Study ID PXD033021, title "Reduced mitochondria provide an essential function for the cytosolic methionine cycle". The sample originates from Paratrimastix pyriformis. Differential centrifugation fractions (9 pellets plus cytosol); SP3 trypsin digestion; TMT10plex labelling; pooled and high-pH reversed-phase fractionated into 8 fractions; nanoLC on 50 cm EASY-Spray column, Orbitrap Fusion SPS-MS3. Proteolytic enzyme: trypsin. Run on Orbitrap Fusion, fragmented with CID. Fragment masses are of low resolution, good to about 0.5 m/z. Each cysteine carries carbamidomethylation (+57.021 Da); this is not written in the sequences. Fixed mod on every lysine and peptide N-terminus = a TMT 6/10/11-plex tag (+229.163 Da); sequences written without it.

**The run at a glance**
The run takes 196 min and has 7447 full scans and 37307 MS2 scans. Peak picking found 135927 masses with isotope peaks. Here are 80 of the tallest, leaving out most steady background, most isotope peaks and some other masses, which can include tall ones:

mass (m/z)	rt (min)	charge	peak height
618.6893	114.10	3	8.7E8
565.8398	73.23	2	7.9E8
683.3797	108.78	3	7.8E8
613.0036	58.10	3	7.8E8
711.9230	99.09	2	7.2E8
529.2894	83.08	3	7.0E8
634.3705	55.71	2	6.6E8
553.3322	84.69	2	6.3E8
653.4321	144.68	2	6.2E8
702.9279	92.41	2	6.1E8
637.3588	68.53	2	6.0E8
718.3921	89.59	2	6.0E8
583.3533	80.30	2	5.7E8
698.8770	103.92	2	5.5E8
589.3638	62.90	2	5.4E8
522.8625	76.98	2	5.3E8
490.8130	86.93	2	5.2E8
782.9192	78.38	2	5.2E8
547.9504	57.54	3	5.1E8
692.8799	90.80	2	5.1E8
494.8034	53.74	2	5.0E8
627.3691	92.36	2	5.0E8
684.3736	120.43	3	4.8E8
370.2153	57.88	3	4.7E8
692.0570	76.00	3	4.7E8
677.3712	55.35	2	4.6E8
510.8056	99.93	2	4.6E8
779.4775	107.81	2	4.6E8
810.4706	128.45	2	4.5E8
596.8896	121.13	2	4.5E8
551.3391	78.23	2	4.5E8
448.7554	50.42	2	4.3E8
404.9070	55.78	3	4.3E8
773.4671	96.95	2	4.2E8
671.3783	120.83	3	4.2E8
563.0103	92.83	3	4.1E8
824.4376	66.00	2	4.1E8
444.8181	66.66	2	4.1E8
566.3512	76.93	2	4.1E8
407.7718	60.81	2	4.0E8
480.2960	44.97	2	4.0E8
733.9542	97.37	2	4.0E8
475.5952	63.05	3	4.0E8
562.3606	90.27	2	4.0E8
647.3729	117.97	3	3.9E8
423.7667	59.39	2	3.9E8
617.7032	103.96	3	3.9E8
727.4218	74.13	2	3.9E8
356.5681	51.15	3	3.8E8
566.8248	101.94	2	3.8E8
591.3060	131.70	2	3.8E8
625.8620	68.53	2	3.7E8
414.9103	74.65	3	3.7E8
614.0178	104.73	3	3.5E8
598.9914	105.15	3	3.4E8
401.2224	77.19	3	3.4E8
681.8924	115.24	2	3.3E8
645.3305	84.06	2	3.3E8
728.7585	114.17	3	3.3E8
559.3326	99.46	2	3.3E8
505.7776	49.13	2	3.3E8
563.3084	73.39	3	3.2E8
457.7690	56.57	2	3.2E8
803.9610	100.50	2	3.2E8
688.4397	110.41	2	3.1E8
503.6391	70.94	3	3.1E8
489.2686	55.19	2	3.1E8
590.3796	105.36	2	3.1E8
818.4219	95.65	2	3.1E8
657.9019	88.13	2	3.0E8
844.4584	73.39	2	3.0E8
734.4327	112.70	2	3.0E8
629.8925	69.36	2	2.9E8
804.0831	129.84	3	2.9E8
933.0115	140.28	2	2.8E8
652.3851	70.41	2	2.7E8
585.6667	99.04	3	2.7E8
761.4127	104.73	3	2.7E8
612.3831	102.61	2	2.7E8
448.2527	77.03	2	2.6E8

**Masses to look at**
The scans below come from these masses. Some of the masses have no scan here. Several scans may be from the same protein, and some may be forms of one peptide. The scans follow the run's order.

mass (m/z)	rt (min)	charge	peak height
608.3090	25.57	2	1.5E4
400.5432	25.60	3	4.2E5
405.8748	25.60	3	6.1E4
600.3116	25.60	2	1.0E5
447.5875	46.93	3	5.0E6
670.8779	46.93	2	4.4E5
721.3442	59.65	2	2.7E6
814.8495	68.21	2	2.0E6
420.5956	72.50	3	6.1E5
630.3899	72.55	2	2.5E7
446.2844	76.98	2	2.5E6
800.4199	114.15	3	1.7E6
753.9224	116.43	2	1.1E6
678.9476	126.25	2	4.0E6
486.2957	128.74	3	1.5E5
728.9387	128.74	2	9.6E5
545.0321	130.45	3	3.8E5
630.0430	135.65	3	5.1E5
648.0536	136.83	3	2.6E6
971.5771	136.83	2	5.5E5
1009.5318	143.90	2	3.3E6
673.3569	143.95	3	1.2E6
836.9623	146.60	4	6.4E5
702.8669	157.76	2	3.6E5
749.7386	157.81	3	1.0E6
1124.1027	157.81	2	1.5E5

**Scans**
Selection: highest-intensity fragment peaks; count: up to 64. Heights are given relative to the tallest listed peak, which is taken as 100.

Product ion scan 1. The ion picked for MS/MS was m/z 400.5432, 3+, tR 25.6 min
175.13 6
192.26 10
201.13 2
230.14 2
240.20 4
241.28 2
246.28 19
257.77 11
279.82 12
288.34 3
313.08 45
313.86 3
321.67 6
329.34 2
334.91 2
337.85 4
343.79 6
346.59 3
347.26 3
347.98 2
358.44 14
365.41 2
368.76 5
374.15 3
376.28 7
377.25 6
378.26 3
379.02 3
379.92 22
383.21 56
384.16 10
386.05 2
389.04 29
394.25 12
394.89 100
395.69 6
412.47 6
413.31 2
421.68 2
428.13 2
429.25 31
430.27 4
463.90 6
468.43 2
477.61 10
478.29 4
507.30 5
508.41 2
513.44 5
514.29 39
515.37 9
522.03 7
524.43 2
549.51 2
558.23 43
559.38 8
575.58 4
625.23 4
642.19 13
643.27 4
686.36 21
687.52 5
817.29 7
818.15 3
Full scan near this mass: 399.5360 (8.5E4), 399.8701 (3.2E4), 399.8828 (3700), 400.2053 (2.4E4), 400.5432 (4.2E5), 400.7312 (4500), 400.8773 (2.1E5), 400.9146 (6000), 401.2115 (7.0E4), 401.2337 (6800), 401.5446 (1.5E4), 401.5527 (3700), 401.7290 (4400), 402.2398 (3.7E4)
Potential peptides:
1) QAEQMHAR - 99%
Protein: Rubrerythrin family protein (PAPYR_10151, A0ABQ8U6J6)
Fragment matches: [(175.13, "y1"), (192.26, "y3²⁺"), (246.28, "y2"), (257.77, "y4²⁺"), (279.82, "b3²⁺"), (321.67, "y5²⁺"), (343.79, "b4²⁺"), (358.44, "b1"), (383.21, "y3"), (384.16, "y3 13C"), (394.89, "parent-H2O³⁺"), (429.25, "b2"), (430.27, "b2 13C"), (477.61, "b6²⁺"), (513.44, "b7²⁺"), (514.29, "y4"), (515.37, "y4 13C"), (558.23, "b3"), (559.38, "b3 13C"), (642.19, "y5"), (643.27, "y5 13C"), (686.36, "b4"), (687.52, "b4 13C"), (817.29, "b5"), (818.15, "b5 13C")]

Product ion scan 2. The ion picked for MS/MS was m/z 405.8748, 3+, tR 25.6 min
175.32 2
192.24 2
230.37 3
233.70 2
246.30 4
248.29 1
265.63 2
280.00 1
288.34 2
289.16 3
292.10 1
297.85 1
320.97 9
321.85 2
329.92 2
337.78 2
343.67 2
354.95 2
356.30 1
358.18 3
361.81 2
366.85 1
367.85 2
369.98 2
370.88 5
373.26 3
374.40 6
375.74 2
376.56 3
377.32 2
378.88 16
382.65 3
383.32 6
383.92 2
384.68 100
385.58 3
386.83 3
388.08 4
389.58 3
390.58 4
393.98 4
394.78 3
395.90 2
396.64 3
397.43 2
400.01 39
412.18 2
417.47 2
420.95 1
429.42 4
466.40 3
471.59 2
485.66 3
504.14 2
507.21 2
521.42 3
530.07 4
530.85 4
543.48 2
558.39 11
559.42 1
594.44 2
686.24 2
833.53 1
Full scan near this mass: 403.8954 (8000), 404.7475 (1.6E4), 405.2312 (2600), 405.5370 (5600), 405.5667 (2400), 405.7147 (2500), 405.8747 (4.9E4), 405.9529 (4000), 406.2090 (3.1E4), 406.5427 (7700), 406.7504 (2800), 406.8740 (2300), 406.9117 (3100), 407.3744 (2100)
Relative to scan 1, this peptide measures about 15.99 Da heavier. Shared peaks include scan 1's b1, b2, b3, y1, y2 and y3. Moved by the same mass, divided by the ion's charge: scan 1's b7²⁺ to 521.42, y5²⁺ to 329.92.
Potential peptides:
1) QAEQM(+15.99)HAR - 99%
Protein: Rubrerythrin family protein (PAPYR_10151, A0ABQ8U6J6)
Fragment matches: [(175.32, "y1"), (246.30, "y2"), (320.97, "y5-H2O²⁺"), (329.92, "y5²⁺"), (358.18, "b1"), (383.32, "y3"), (400.01, "parent-H2O³⁺"), (429.42, "b2"), (521.42, "b7²⁺"), (558.39, "b3"), (559.42, "b3 13C")]

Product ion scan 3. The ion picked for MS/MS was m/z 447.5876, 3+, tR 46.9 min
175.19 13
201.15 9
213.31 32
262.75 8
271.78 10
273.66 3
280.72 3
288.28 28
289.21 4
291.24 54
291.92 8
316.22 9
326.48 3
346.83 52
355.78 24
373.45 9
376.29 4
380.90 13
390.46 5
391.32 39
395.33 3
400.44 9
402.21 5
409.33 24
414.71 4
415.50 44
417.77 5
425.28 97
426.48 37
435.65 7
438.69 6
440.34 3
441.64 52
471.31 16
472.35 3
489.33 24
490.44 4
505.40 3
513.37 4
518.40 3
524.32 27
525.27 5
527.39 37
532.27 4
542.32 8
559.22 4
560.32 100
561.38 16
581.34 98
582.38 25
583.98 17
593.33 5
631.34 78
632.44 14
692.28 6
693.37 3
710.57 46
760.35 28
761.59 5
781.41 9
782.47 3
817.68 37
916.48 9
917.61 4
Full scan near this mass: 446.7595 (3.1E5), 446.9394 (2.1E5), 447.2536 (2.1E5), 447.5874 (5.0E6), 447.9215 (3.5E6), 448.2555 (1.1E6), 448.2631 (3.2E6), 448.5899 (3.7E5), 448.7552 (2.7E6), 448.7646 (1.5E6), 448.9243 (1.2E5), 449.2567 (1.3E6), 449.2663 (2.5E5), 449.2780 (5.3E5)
Potential peptides:
1) ATSAAEGVHIR - 99%
Protein: Rubrerythrin family protein (PAPYR_10151, A0ABQ8U6J6)
Fragment matches: [(175.19, "y1"), (213.31, "y3²⁺"), (262.75, "y4²⁺"), (288.28, "y2"), (291.24, "y5²⁺"), (316.22, "b5²⁺"), (355.78, "y6²⁺"), (380.90, "b6²⁺"), (391.32, "y7²⁺"), (400.44, "b7-H2O²⁺"), (402.21, "b2"), (409.33, "b7²⁺"), (417.77, "y8-H2O²⁺"), (425.28, "y3"), (441.64, "parent-H2O³⁺"), (471.31, "b3-H2O"), (472.35, "b3-H2O 13C"), (489.33, "b3"), (490.44, "b3 13C"), (518.40, "b9-H2O²⁺"), (524.32, "y4"), (525.27, "y4 13C"), (527.39, "b9²⁺"), (542.32, "b4-H2O"), (560.32, "b4"), (561.38, "b4 13C"), (581.34, "y5"), (582.38, "y5 13C"), (583.98, "b10²⁺"), (631.34, "b5"), (632.44, "b5 13C"), (760.35, "b6"), (781.41, "y7"), (782.47, "y7 13C"), (916.48, "b8"), (917.61, "b8 13C")]

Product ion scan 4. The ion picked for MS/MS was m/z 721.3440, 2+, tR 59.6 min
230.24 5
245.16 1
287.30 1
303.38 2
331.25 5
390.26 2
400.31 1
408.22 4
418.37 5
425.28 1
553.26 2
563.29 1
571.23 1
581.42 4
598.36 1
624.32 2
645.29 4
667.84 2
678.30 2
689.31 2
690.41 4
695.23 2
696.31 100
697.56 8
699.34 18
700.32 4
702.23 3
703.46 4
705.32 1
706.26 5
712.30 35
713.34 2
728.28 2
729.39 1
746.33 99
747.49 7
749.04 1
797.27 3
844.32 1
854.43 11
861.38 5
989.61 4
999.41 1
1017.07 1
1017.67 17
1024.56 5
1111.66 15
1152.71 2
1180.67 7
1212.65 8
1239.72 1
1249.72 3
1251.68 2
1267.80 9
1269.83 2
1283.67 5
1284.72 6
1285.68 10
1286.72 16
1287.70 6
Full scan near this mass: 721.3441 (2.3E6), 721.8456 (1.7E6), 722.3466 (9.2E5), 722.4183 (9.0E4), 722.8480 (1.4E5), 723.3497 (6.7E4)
Potential peptides:
1) TSYDTGYYSR - 99%
Protein: ubiquitinyl hydrolase 1 (PAPYR_5347, A0ABQ8UNC9)
Fragment matches: [(331.25, "b1"), (408.22, "y3-NH3"), (418.37, "b2"), (425.28, "y3"), (581.42, "b3"), (645.29, "y5"), (678.30, "b4-H2O"), (696.31, "b4"), (712.30, "parent-H2O²⁺"), (746.33, "y6"), (747.49, "y6 13C"), (854.43, "b6"), (861.38, "y7"), (989.61, "a7"), (1017.67, "b7"), (1024.56, "y8"), (1111.66, "y9"), (1180.67, "b8"), (1249.72, "b9-H2O"), (1267.80, "b9")]

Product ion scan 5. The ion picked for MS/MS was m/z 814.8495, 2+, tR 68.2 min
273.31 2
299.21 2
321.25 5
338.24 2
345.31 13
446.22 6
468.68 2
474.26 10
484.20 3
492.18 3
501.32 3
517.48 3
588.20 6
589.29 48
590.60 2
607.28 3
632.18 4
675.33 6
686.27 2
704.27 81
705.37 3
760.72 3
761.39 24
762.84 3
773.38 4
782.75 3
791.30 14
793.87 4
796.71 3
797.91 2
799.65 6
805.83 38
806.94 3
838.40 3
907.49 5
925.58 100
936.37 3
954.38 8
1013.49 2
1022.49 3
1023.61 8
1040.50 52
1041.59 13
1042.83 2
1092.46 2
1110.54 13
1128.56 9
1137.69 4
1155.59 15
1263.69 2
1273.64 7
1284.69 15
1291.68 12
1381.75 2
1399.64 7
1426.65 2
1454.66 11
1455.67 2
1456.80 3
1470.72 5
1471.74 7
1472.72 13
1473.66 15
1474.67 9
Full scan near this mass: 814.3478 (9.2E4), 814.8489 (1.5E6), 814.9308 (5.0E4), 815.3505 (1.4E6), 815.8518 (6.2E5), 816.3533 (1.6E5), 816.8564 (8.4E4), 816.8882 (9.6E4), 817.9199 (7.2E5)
Potential peptides:
1) DEDDSYSSYYR - 99%
Protein: ubiquitinyl hydrolase 1 (PAPYR_5347, A0ABQ8UNC9)
Fragment matches: [(321.25, "y2-NH3"), (338.24, "y2"), (345.31, "b1"), (446.22, "a2"), (474.26, "b2"), (484.20, "y3-NH3"), (501.32, "y3"), (588.20, "y4"), (589.29, "b3"), (675.33, "y5"), (686.27, "b4-H2O"), (704.27, "b4"), (705.37, "b4 13C"), (773.38, "b5-H2O"), (791.30, "b5"), (805.83, "parent-H2O²⁺"), (838.40, "y6"), (907.49, "y7-H2O"), (925.58, "y7"), (936.37, "b6-H2O"), (954.38, "b6"), (1022.49, "y8-H2O"), (1040.50, "y8"), (1110.54, "b8-H2O"), (1128.56, "b8"), (1155.59, "y9"), (1263.69, "a9"), (1273.64, "b9-H2O"), (1284.69, "y10"), (1291.68, "b9"), (1426.65, "a10"), (1454.66, "b10"), (1455.67, "b10 13C")]

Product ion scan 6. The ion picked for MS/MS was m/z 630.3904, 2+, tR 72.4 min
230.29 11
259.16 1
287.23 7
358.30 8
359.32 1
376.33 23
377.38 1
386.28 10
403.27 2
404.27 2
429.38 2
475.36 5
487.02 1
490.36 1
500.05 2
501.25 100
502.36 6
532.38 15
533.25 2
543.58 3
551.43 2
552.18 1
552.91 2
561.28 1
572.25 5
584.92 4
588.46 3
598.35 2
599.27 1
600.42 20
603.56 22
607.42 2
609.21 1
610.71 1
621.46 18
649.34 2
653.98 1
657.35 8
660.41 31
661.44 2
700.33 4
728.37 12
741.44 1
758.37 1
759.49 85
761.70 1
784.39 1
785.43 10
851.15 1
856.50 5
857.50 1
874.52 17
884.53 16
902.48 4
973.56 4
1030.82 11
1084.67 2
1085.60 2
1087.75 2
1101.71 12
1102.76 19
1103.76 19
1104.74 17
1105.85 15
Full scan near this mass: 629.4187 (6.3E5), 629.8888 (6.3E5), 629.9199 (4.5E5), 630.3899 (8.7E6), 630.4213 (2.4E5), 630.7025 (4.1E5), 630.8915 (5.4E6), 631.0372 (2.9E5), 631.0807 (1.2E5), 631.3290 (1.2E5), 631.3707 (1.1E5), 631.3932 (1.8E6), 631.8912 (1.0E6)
Potential peptides:
1) GVDVGAGVK - 99%
Protein: Rubrerythrin family protein (PAPYR_10151, A0ABQ8U6J6)
Fragment matches: [(287.23, "b1"), (358.30, "a2 or y1-H2O"), (376.33, "y1"), (377.38, "y1 13C"), (386.28, "b2"), (475.36, "y2"), (501.25, "b3"), (502.36, "b3 13C"), (532.38, "y3"), (533.25, "y3 13C"), (600.42, "b4"), (603.56, "y4"), (621.46, "parent-H2O²⁺"), (657.35, "b5"), (660.41, "y5"), (661.44, "y5 13C"), (700.33, "a6"), (728.37, "b6"), (759.49, "y6"), (785.43, "b7"), (874.52, "y7"), (884.53, "b8"), (973.56, "y8")]

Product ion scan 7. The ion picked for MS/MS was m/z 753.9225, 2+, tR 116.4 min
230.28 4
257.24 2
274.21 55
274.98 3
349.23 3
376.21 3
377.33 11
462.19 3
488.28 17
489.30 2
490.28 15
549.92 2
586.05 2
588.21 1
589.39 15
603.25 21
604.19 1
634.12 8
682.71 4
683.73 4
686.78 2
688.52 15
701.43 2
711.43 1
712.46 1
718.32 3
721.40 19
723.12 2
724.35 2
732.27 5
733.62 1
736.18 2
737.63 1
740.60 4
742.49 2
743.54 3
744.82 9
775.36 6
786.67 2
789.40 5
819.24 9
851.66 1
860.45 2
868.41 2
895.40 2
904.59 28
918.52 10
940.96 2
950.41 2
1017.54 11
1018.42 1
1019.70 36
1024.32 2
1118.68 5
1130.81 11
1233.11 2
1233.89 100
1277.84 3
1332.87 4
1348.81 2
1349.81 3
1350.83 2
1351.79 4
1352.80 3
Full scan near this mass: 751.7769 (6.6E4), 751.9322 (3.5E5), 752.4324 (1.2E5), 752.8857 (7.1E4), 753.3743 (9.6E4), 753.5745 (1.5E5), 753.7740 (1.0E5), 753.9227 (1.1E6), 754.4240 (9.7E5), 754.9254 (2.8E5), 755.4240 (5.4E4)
Potential peptides:
1) FIVVTDDVDVR - 99%
Protein: Trafficking protein particle complex subunit 2-like protein (PAPYR_3611, A0ABQ8UP46)
Fragment matches: [(274.21, "y2"), (349.23, "a1"), (377.33, "b1"), (462.19, "a2"), (488.28, "y4"), (489.30, "y4 13C"), (490.28, "b2"), (589.39, "b3"), (603.25, "y5"), (604.19, "y5 13C"), (688.52, "b4"), (718.32, "y6"), (744.82, "parent-H2O²⁺"), (789.40, "b5"), (819.24, "y7"), (904.59, "b6"), (918.52, "y8"), (1017.54, "y9"), (1018.42, "y9 13C"), (1019.70, "b7"), (1118.68, "b8"), (1130.81, "y10"), (1233.89, "b9"), (1332.87, "b10")]

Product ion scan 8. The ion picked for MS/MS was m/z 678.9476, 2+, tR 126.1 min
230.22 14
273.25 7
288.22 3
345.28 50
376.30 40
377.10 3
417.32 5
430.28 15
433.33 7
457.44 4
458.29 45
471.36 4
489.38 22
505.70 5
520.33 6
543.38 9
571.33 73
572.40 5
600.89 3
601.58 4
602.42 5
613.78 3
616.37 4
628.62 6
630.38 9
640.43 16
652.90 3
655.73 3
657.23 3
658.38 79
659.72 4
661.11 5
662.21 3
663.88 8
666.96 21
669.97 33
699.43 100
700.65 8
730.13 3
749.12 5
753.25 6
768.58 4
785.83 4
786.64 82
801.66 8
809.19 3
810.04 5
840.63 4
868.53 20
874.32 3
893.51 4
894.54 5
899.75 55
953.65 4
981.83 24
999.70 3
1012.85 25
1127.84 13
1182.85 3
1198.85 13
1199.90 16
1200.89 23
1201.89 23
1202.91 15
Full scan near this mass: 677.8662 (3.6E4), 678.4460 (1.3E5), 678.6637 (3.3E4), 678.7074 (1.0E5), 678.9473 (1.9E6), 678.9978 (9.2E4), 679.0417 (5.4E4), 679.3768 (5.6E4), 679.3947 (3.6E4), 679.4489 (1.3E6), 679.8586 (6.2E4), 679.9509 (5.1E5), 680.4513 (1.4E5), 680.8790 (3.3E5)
Potential peptides:
1) DILSPLLK - 99%
Protein: ubiquitinyl hydrolase 1 (PAPYR_5347, A0ABQ8UNC9)
Fragment matches: [(345.28, "b1"), (376.30, "y1"), (377.10, "y1 13C"), (430.28, "a2"), (458.29, "b2"), (471.36, "y2-H2O"), (489.38, "y2"), (543.38, "a3"), (571.33, "b3"), (572.40, "b3 13C"), (602.42, "y3"), (630.38, "a4"), (640.43, "b4-H2O"), (658.38, "b4"), (669.97, "parent-H2O²⁺"), (699.43, "y4"), (768.58, "y5-H2O"), (786.64, "y5"), (840.63, "a6"), (868.53, "b6"), (899.75, "y6"), (953.65, "a7"), (981.83, "b7"), (1012.85, "y7")]

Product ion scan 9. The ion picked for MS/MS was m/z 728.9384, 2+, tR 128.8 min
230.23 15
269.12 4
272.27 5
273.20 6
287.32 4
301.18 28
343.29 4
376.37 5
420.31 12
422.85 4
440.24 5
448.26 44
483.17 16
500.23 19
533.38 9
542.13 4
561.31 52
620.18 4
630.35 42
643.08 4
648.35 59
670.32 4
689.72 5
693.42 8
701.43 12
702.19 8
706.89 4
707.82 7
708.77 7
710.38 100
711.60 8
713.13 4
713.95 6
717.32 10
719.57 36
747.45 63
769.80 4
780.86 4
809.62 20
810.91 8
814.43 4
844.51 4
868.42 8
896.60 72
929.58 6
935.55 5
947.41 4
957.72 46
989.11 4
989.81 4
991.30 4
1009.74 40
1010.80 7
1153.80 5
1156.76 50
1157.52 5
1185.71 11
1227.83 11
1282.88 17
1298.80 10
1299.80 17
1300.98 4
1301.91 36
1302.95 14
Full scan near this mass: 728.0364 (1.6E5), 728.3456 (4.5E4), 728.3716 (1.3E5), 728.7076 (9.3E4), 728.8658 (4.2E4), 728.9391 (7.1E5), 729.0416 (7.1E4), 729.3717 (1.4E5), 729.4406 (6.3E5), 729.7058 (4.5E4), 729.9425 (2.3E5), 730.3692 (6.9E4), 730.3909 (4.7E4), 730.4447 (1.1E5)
Potential peptides:
1) AFLSVPLPVER - 99%
Protein: ubiquitinyl hydrolase 1 (PAPYR_5347, A0ABQ8UNC9)
Fragment matches: [(273.20, "a1"), (301.18, "b1"), (420.31, "a2"), (448.26, "b2"), (483.17, "y4-NH3"), (500.23, "y4"), (533.38, "a3"), (561.31, "b3"), (630.35, "b4-H2O"), (648.35, "b4"), (693.42, "y6-NH3"), (710.38, "y6"), (719.57, "parent-H2O²⁺"), (747.45, "b5"), (809.62, "y7"), (844.51, "b6"), (896.60, "y8"), (929.58, "a7"), (957.72, "b7"), (1009.74, "y9"), (1010.80, "y9 13C"), (1153.80, "b9"), (1156.76, "y10"), (1282.88, "b10")]

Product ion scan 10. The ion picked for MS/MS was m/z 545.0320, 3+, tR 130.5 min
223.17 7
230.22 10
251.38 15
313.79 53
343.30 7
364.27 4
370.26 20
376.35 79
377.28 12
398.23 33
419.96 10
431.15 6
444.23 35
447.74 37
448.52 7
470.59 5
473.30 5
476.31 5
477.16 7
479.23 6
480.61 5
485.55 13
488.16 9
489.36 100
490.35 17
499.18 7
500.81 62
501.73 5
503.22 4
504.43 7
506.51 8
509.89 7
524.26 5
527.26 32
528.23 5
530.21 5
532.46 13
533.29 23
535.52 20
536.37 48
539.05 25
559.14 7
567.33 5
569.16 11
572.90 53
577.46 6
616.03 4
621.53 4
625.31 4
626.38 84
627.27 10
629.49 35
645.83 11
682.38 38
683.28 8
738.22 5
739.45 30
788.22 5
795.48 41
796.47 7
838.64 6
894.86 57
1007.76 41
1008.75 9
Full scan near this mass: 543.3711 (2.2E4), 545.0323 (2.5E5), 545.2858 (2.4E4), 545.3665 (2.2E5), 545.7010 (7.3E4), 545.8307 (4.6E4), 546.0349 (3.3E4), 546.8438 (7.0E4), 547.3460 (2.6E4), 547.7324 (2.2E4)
Potential peptides:
1) LPEILVIHLK - 99%
Protein: ubiquitinyl hydrolase 1 (PAPYR_5347, A0ABQ8UNC9)
Fragment matches: [(313.79, "y3²⁺"), (343.30, "b1"), (370.26, "y4²⁺"), (376.35, "y1"), (377.28, "y1 13C"), (398.23, "b5²⁺"), (419.96, "y5²⁺"), (447.74, "b6²⁺"), (476.31, "y6²⁺"), (489.36, "y2"), (490.35, "y2 13C"), (504.43, "b7²⁺"), (533.29, "y7²⁺"), (539.05, "parent-H2O³⁺"), (572.90, "b8²⁺"), (626.38, "y3"), (627.27, "y3 13C"), (629.49, "b9²⁺"), (645.83, "y9²⁺"), (682.38, "b4"), (683.28, "b4 13C"), (739.45, "y4"), (795.48, "b5"), (796.47, "b5 13C"), (838.64, "y5"), (1007.76, "b7"), (1008.75, "b7 13C")]

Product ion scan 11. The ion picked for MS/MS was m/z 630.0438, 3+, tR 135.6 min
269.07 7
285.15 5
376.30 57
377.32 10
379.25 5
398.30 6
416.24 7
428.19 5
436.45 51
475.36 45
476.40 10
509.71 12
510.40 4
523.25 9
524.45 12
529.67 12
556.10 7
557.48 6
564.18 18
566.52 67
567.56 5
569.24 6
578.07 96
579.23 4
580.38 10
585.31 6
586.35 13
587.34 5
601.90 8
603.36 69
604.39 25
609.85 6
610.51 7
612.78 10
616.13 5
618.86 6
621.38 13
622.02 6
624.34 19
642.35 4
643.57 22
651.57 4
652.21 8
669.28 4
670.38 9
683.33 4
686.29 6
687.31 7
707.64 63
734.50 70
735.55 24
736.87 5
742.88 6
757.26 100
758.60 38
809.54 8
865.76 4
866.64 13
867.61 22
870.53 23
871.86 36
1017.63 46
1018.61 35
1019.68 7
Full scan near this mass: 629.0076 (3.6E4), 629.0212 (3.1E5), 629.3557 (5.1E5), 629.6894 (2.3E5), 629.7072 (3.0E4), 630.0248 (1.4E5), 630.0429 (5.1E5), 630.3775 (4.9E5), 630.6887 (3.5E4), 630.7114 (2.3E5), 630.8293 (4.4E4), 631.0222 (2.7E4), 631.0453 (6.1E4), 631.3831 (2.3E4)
Potential peptides:
1) SVIIDLFHMQVK - 99%
Protein: ubiquitinyl hydrolase 1 (PAPYR_5347, A0ABQ8UNC9)
Fragment matches: [(376.30, "y1"), (377.32, "y1 13C"), (398.30, "b2-H2O"), (416.24, "b2"), (475.36, "y2"), (476.40, "y2 13C"), (509.71, "y6²⁺ or b7²⁺"), (566.52, "y7²⁺"), (578.07, "b8²⁺"), (586.35, "y3-NH3"), (587.34, "y3-NH3 13C"), (603.36, "y3"), (604.39, "y3 13C"), (642.35, "b4"), (643.57, "b9²⁺"), (707.64, "b10²⁺"), (734.50, "y4"), (735.55, "y4 13C"), (736.87, "y10²⁺"), (757.26, "b11²⁺"), (870.53, "b6"), (1017.63, "b7")]

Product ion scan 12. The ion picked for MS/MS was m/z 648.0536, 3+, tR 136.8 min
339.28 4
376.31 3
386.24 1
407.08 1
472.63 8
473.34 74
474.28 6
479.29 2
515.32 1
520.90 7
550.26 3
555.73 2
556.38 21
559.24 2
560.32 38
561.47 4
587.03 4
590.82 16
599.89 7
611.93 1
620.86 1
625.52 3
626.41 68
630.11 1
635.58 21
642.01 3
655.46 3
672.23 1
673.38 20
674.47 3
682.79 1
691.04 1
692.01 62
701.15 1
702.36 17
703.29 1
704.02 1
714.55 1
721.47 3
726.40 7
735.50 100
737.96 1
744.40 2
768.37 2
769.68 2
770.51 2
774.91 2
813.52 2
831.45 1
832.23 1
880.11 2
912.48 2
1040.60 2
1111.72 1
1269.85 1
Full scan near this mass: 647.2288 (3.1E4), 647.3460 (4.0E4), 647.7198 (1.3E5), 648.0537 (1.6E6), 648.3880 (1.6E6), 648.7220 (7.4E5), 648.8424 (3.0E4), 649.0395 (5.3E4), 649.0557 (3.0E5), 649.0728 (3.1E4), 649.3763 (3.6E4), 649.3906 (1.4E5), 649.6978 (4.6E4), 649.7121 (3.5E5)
Potential peptides:
1) IDMIPLQASALSPK - 99%
Protein: Phosphatidylinositol phosphate kinase (PAPYR_7422, A0ABQ8UEF2)
Fragment matches: [(376.31, "y1"), (473.34, "y2"), (474.28, "y2 13C"), (520.90, "b7²⁺"), (556.38, "b8²⁺"), (560.32, "y3"), (561.47, "y3 13C"), (590.82, "b9-H2O²⁺"), (599.89, "b9²⁺"), (626.41, "b10-H2O²⁺"), (635.58, "b10²⁺"), (642.01, "parent-H2O³⁺"), (655.46, "y4-H2O"), (673.38, "y4"), (674.47, "y4 13C"), (692.01, "b11²⁺"), (702.36, "b4"), (703.29, "b4 13C"), (735.50, "b12²⁺"), (744.40, "y5"), (912.48, "b6"), (1040.60, "b7")]

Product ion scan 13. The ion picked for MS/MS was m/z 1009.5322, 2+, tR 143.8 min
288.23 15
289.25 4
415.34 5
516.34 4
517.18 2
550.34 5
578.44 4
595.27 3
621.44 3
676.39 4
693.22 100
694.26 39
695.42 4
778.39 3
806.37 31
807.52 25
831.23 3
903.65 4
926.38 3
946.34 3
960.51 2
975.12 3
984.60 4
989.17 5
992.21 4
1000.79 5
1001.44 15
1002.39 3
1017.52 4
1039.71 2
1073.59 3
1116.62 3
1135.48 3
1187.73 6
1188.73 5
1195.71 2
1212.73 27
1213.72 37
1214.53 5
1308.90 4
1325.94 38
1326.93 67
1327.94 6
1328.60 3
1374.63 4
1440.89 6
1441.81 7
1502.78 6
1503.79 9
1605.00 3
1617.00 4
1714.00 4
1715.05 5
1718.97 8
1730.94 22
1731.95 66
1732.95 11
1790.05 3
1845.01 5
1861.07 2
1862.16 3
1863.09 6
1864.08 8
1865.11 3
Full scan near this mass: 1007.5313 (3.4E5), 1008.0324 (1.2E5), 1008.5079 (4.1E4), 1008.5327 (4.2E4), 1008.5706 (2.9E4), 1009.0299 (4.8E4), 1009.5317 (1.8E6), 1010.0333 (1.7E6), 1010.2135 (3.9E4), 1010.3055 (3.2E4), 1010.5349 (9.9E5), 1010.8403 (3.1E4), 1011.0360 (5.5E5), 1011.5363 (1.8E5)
Potential peptides:
1) ANYDLPLGNWELDIR - 99%
Protein: YbjN domain-containing protein (PAPYR_4560, A0ABQ8UL12)
Fragment matches: [(288.23, "y2"), (415.34, "b2"), (516.34, "y4"), (550.34, "a3"), (578.44, "b3"), (676.39, "b4-NH3"), (693.22, "b4"), (694.26, "b4 13C"), (806.37, "b5"), (903.65, "b6"), (984.60, "y8-H2O"), (1000.79, "parent-H2O²⁺"), (1001.44, "parent-NH3²⁺"), (1073.59, "b8"), (1187.73, "b9"), (1188.73, "b9 13C"), (1195.71, "y10-NH3"), (1212.73, "y10"), (1325.94, "y11"), (1440.89, "y12"), (1502.78, "b11"), (1714.00, "b13-NH3"), (1715.05, "b13-NH3 13C"), (1730.94, "b13")]

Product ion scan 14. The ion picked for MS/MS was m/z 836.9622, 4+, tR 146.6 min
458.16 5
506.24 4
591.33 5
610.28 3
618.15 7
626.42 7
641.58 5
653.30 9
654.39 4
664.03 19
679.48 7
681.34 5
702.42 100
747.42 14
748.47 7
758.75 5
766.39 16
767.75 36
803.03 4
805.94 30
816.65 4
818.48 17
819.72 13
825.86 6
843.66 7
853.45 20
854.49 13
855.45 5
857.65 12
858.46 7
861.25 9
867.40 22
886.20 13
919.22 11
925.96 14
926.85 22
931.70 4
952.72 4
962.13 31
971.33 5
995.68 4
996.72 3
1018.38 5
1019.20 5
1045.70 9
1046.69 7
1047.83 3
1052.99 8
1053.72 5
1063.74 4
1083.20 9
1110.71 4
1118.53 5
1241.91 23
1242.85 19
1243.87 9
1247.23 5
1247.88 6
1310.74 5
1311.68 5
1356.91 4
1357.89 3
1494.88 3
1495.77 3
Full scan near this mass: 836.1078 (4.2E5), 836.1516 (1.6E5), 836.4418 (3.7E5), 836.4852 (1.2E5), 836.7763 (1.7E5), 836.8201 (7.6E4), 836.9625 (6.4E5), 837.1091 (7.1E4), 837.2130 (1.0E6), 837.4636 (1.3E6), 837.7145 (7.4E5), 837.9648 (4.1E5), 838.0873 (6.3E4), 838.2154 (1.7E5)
Potential peptides:
1) EFFISPCAEIAHKDPVNIAGVVGIFR - 99%
Protein: Phosphatidylinositol phosphate kinase (PAPYR_7422, A0ABQ8UEF2)
Fragment matches: [(506.24, "b2"), (591.33, "y5"), (653.30, "b3"), (654.39, "b3 13C"), (664.03, "b13³⁺"), (702.42, "b14³⁺"), (747.42, "y7"), (766.39, "b4"), (767.75, "b16³⁺"), (818.48, "y8"), (853.45, "b5"), (854.49, "b5 13C"), (857.65, "y14²⁺"), (925.96, "y15²⁺"), (931.70, "y9"), (1045.70, "y10"), (1046.69, "y10 13C"), (1241.91, "y12"), (1242.85, "y12 13C"), (1310.74, "b9"), (1494.88, "b11"), (1495.77, "b11 13C")]

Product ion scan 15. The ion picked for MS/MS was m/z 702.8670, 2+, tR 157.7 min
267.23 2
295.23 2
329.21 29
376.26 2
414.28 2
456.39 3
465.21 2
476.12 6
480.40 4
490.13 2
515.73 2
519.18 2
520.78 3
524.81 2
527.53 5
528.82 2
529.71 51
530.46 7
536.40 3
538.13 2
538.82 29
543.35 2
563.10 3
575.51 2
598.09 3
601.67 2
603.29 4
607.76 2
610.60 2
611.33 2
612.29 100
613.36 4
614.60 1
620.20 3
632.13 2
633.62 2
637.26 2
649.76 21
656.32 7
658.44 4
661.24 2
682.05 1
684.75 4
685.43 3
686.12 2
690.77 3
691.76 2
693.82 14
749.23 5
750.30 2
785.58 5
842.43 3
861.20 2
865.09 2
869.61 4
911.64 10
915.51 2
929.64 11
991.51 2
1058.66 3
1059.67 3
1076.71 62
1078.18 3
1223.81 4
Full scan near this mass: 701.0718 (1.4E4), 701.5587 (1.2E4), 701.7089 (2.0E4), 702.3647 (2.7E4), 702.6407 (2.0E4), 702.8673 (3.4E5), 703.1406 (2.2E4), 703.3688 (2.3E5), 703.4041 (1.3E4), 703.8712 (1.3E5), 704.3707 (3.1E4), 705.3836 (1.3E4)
Potential peptides:
1) ALLEEGSFFY - 99%
Protein: Phosphatidylinositol phosphate kinase (PAPYR_7422, A0ABQ8UEF2)
Fragment matches: [(329.21, "y2"), (476.12, "y3"), (527.53, "b3"), (656.32, "b4"), (693.82, "parent-H2O²⁺"), (785.58, "b5"), (842.43, "b6"), (911.64, "b7-H2O"), (929.64, "b7"), (1058.66, "b8-H2O"), (1076.71, "b8"), (1223.81, "b9")]

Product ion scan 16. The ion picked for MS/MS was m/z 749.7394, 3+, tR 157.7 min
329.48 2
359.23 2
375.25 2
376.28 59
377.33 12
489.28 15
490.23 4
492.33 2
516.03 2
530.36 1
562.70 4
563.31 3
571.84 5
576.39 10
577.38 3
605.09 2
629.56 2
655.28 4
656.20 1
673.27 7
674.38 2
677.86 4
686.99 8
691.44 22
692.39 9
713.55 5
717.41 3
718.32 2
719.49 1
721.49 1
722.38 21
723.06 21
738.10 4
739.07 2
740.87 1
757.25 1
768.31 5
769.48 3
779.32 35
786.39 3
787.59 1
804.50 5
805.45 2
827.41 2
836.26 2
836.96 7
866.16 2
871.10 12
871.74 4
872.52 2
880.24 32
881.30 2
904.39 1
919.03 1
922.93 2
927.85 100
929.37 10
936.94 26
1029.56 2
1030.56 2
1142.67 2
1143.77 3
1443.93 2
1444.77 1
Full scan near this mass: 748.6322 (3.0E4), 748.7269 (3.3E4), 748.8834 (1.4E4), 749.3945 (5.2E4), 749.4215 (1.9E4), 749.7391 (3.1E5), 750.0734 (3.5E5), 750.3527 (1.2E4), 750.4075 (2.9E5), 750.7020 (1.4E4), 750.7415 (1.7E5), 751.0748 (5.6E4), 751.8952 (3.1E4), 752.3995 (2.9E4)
Potential peptides:
1) VYYLCTLDDALDSIK - 99%
Protein: G-protein-coupled receptor family protein (PAPYR_76, A0ABQ8UYM0)
Fragment matches: [(376.28, "y1"), (377.33, "y1 13C"), (489.28, "y2"), (490.23, "y2 13C"), (492.33, "b2"), (562.70, "b7-H2O²⁺"), (571.84, "b7²⁺"), (576.39, "y3"), (577.38, "y3 13C"), (655.28, "b3"), (656.20, "b3 13C"), (677.86, "b9-H2O²⁺"), (686.99, "b9²⁺"), (691.44, "y4"), (692.39, "y4 13C"), (713.55, "b10-H2O²⁺"), (722.38, "b10²⁺"), (768.31, "b4"), (769.48, "b4 13C"), (779.32, "b11²⁺"), (786.39, "y5-H2O"), (804.50, "y5"), (805.45, "y5 13C"), (827.41, "b12-H2O²⁺"), (871.10, "b13-H2O²⁺"), (880.24, "b13²⁺"), (927.85, "b14-H2O²⁺"), (936.94, "b14²⁺"), (1029.56, "b6")]

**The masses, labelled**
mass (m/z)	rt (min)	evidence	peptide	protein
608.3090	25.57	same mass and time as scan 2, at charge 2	QAEQM(+15.99)HAR	Rubrerythrin family protein (A0ABQ8U6J6)
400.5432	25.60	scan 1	QAEQMHAR	Rubrerythrin family protein (A0ABQ8U6J6)
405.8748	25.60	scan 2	QAEQM(+15.99)HAR	Rubrerythrin family protein (A0ABQ8U6J6)
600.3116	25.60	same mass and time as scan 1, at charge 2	QAEQMHAR	Rubrerythrin family protein (A0ABQ8U6J6)
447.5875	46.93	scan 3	ATSAAEGVHIR	Rubrerythrin family protein (A0ABQ8U6J6)
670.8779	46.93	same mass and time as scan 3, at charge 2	ATSAAEGVHIR	Rubrerythrin family protein (A0ABQ8U6J6)
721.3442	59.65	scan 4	TSYDTGYYSR	ubiquitinyl hydrolase 1 (A0ABQ8UNC9)
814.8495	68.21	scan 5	DEDDSYSSYYR	ubiquitinyl hydrolase 1 (A0ABQ8UNC9)
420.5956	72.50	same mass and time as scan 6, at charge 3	GVDVGAGVK	Rubrerythrin family protein (A0ABQ8U6J6)
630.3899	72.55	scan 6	GVDVGAGVK	Rubrerythrin family protein (A0ABQ8U6J6)
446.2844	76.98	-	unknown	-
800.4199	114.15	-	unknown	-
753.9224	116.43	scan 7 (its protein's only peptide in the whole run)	FIVVTDDVDVR	Trafficking protein particle complex subunit 2-like protein (A0ABQ8UP46) (rests on one peptide)
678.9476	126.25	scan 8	DILSPLLK	ubiquitinyl hydrolase 1 (A0ABQ8UNC9)
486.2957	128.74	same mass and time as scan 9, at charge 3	AFLSVPLPVER	ubiquitinyl hydrolase 1 (A0ABQ8UNC9)
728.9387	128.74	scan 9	AFLSVPLPVER	ubiquitinyl hydrolase 1 (A0ABQ8UNC9)
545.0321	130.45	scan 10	LPEILVIHLK	ubiquitinyl hydrolase 1 (A0ABQ8UNC9)
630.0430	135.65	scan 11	SVIIDLFHMQVK	ubiquitinyl hydrolase 1 (A0ABQ8UNC9)
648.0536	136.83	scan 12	IDMIPLQASALSPK	Phosphatidylinositol phosphate kinase (A0ABQ8UEF2)
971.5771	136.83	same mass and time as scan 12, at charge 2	IDMIPLQASALSPK	Phosphatidylinositol phosphate kinase (A0ABQ8UEF2)
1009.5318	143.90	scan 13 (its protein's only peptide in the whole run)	ANYDLPLGNWELDIR	YbjN domain-containing protein (A0ABQ8UL12) (rests on one peptide)
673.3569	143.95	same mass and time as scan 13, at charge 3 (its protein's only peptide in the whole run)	ANYDLPLGNWELDIR	YbjN domain-containing protein (A0ABQ8UL12) (rests on one peptide)
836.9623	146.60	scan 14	EFFISPCAEIAHKDPVNIAGVVGIFR	Phosphatidylinositol phosphate kinase (A0ABQ8UEF2)
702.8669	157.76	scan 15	ALLEEGSFFY	Phosphatidylinositol phosphate kinase (A0ABQ8UEF2)
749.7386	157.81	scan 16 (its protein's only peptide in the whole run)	VYYLCTLDDALDSIK	G-protein-coupled receptor family protein (A0ABQ8UYM0) (rests on one peptide)
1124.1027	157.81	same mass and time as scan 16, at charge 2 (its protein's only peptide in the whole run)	VYYLCTLDDALDSIK	G-protein-coupled receptor family protein (A0ABQ8UYM0) (rests on one peptide)

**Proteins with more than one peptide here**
- Scans 1, 2, 3 and 6: 3 peptides of Rubrerythrin family protein (PAPYR_10151, A0ABQ8U6J6). These scans cover residues 44-54, 109-116 and 128-136 of its 170 residues.
- Scans 4, 5, 8, 9, 10 and 11: 6 peptides of ubiquitinyl hydrolase 1 (PAPYR_5347, A0ABQ8UNC9). These scans cover residues 22-29, 332-342, 496-507, 526-536, 628-637 and 857-866 of its 1055 residues.
- Scans 12, 14 and 15: 3 peptides of Phosphatidylinositol phosphate kinase (PAPYR_7422, A0ABQ8UEF2). These scans cover residues 1543-1568, 1598-1611 and 1625-1634 of its 1685 residues.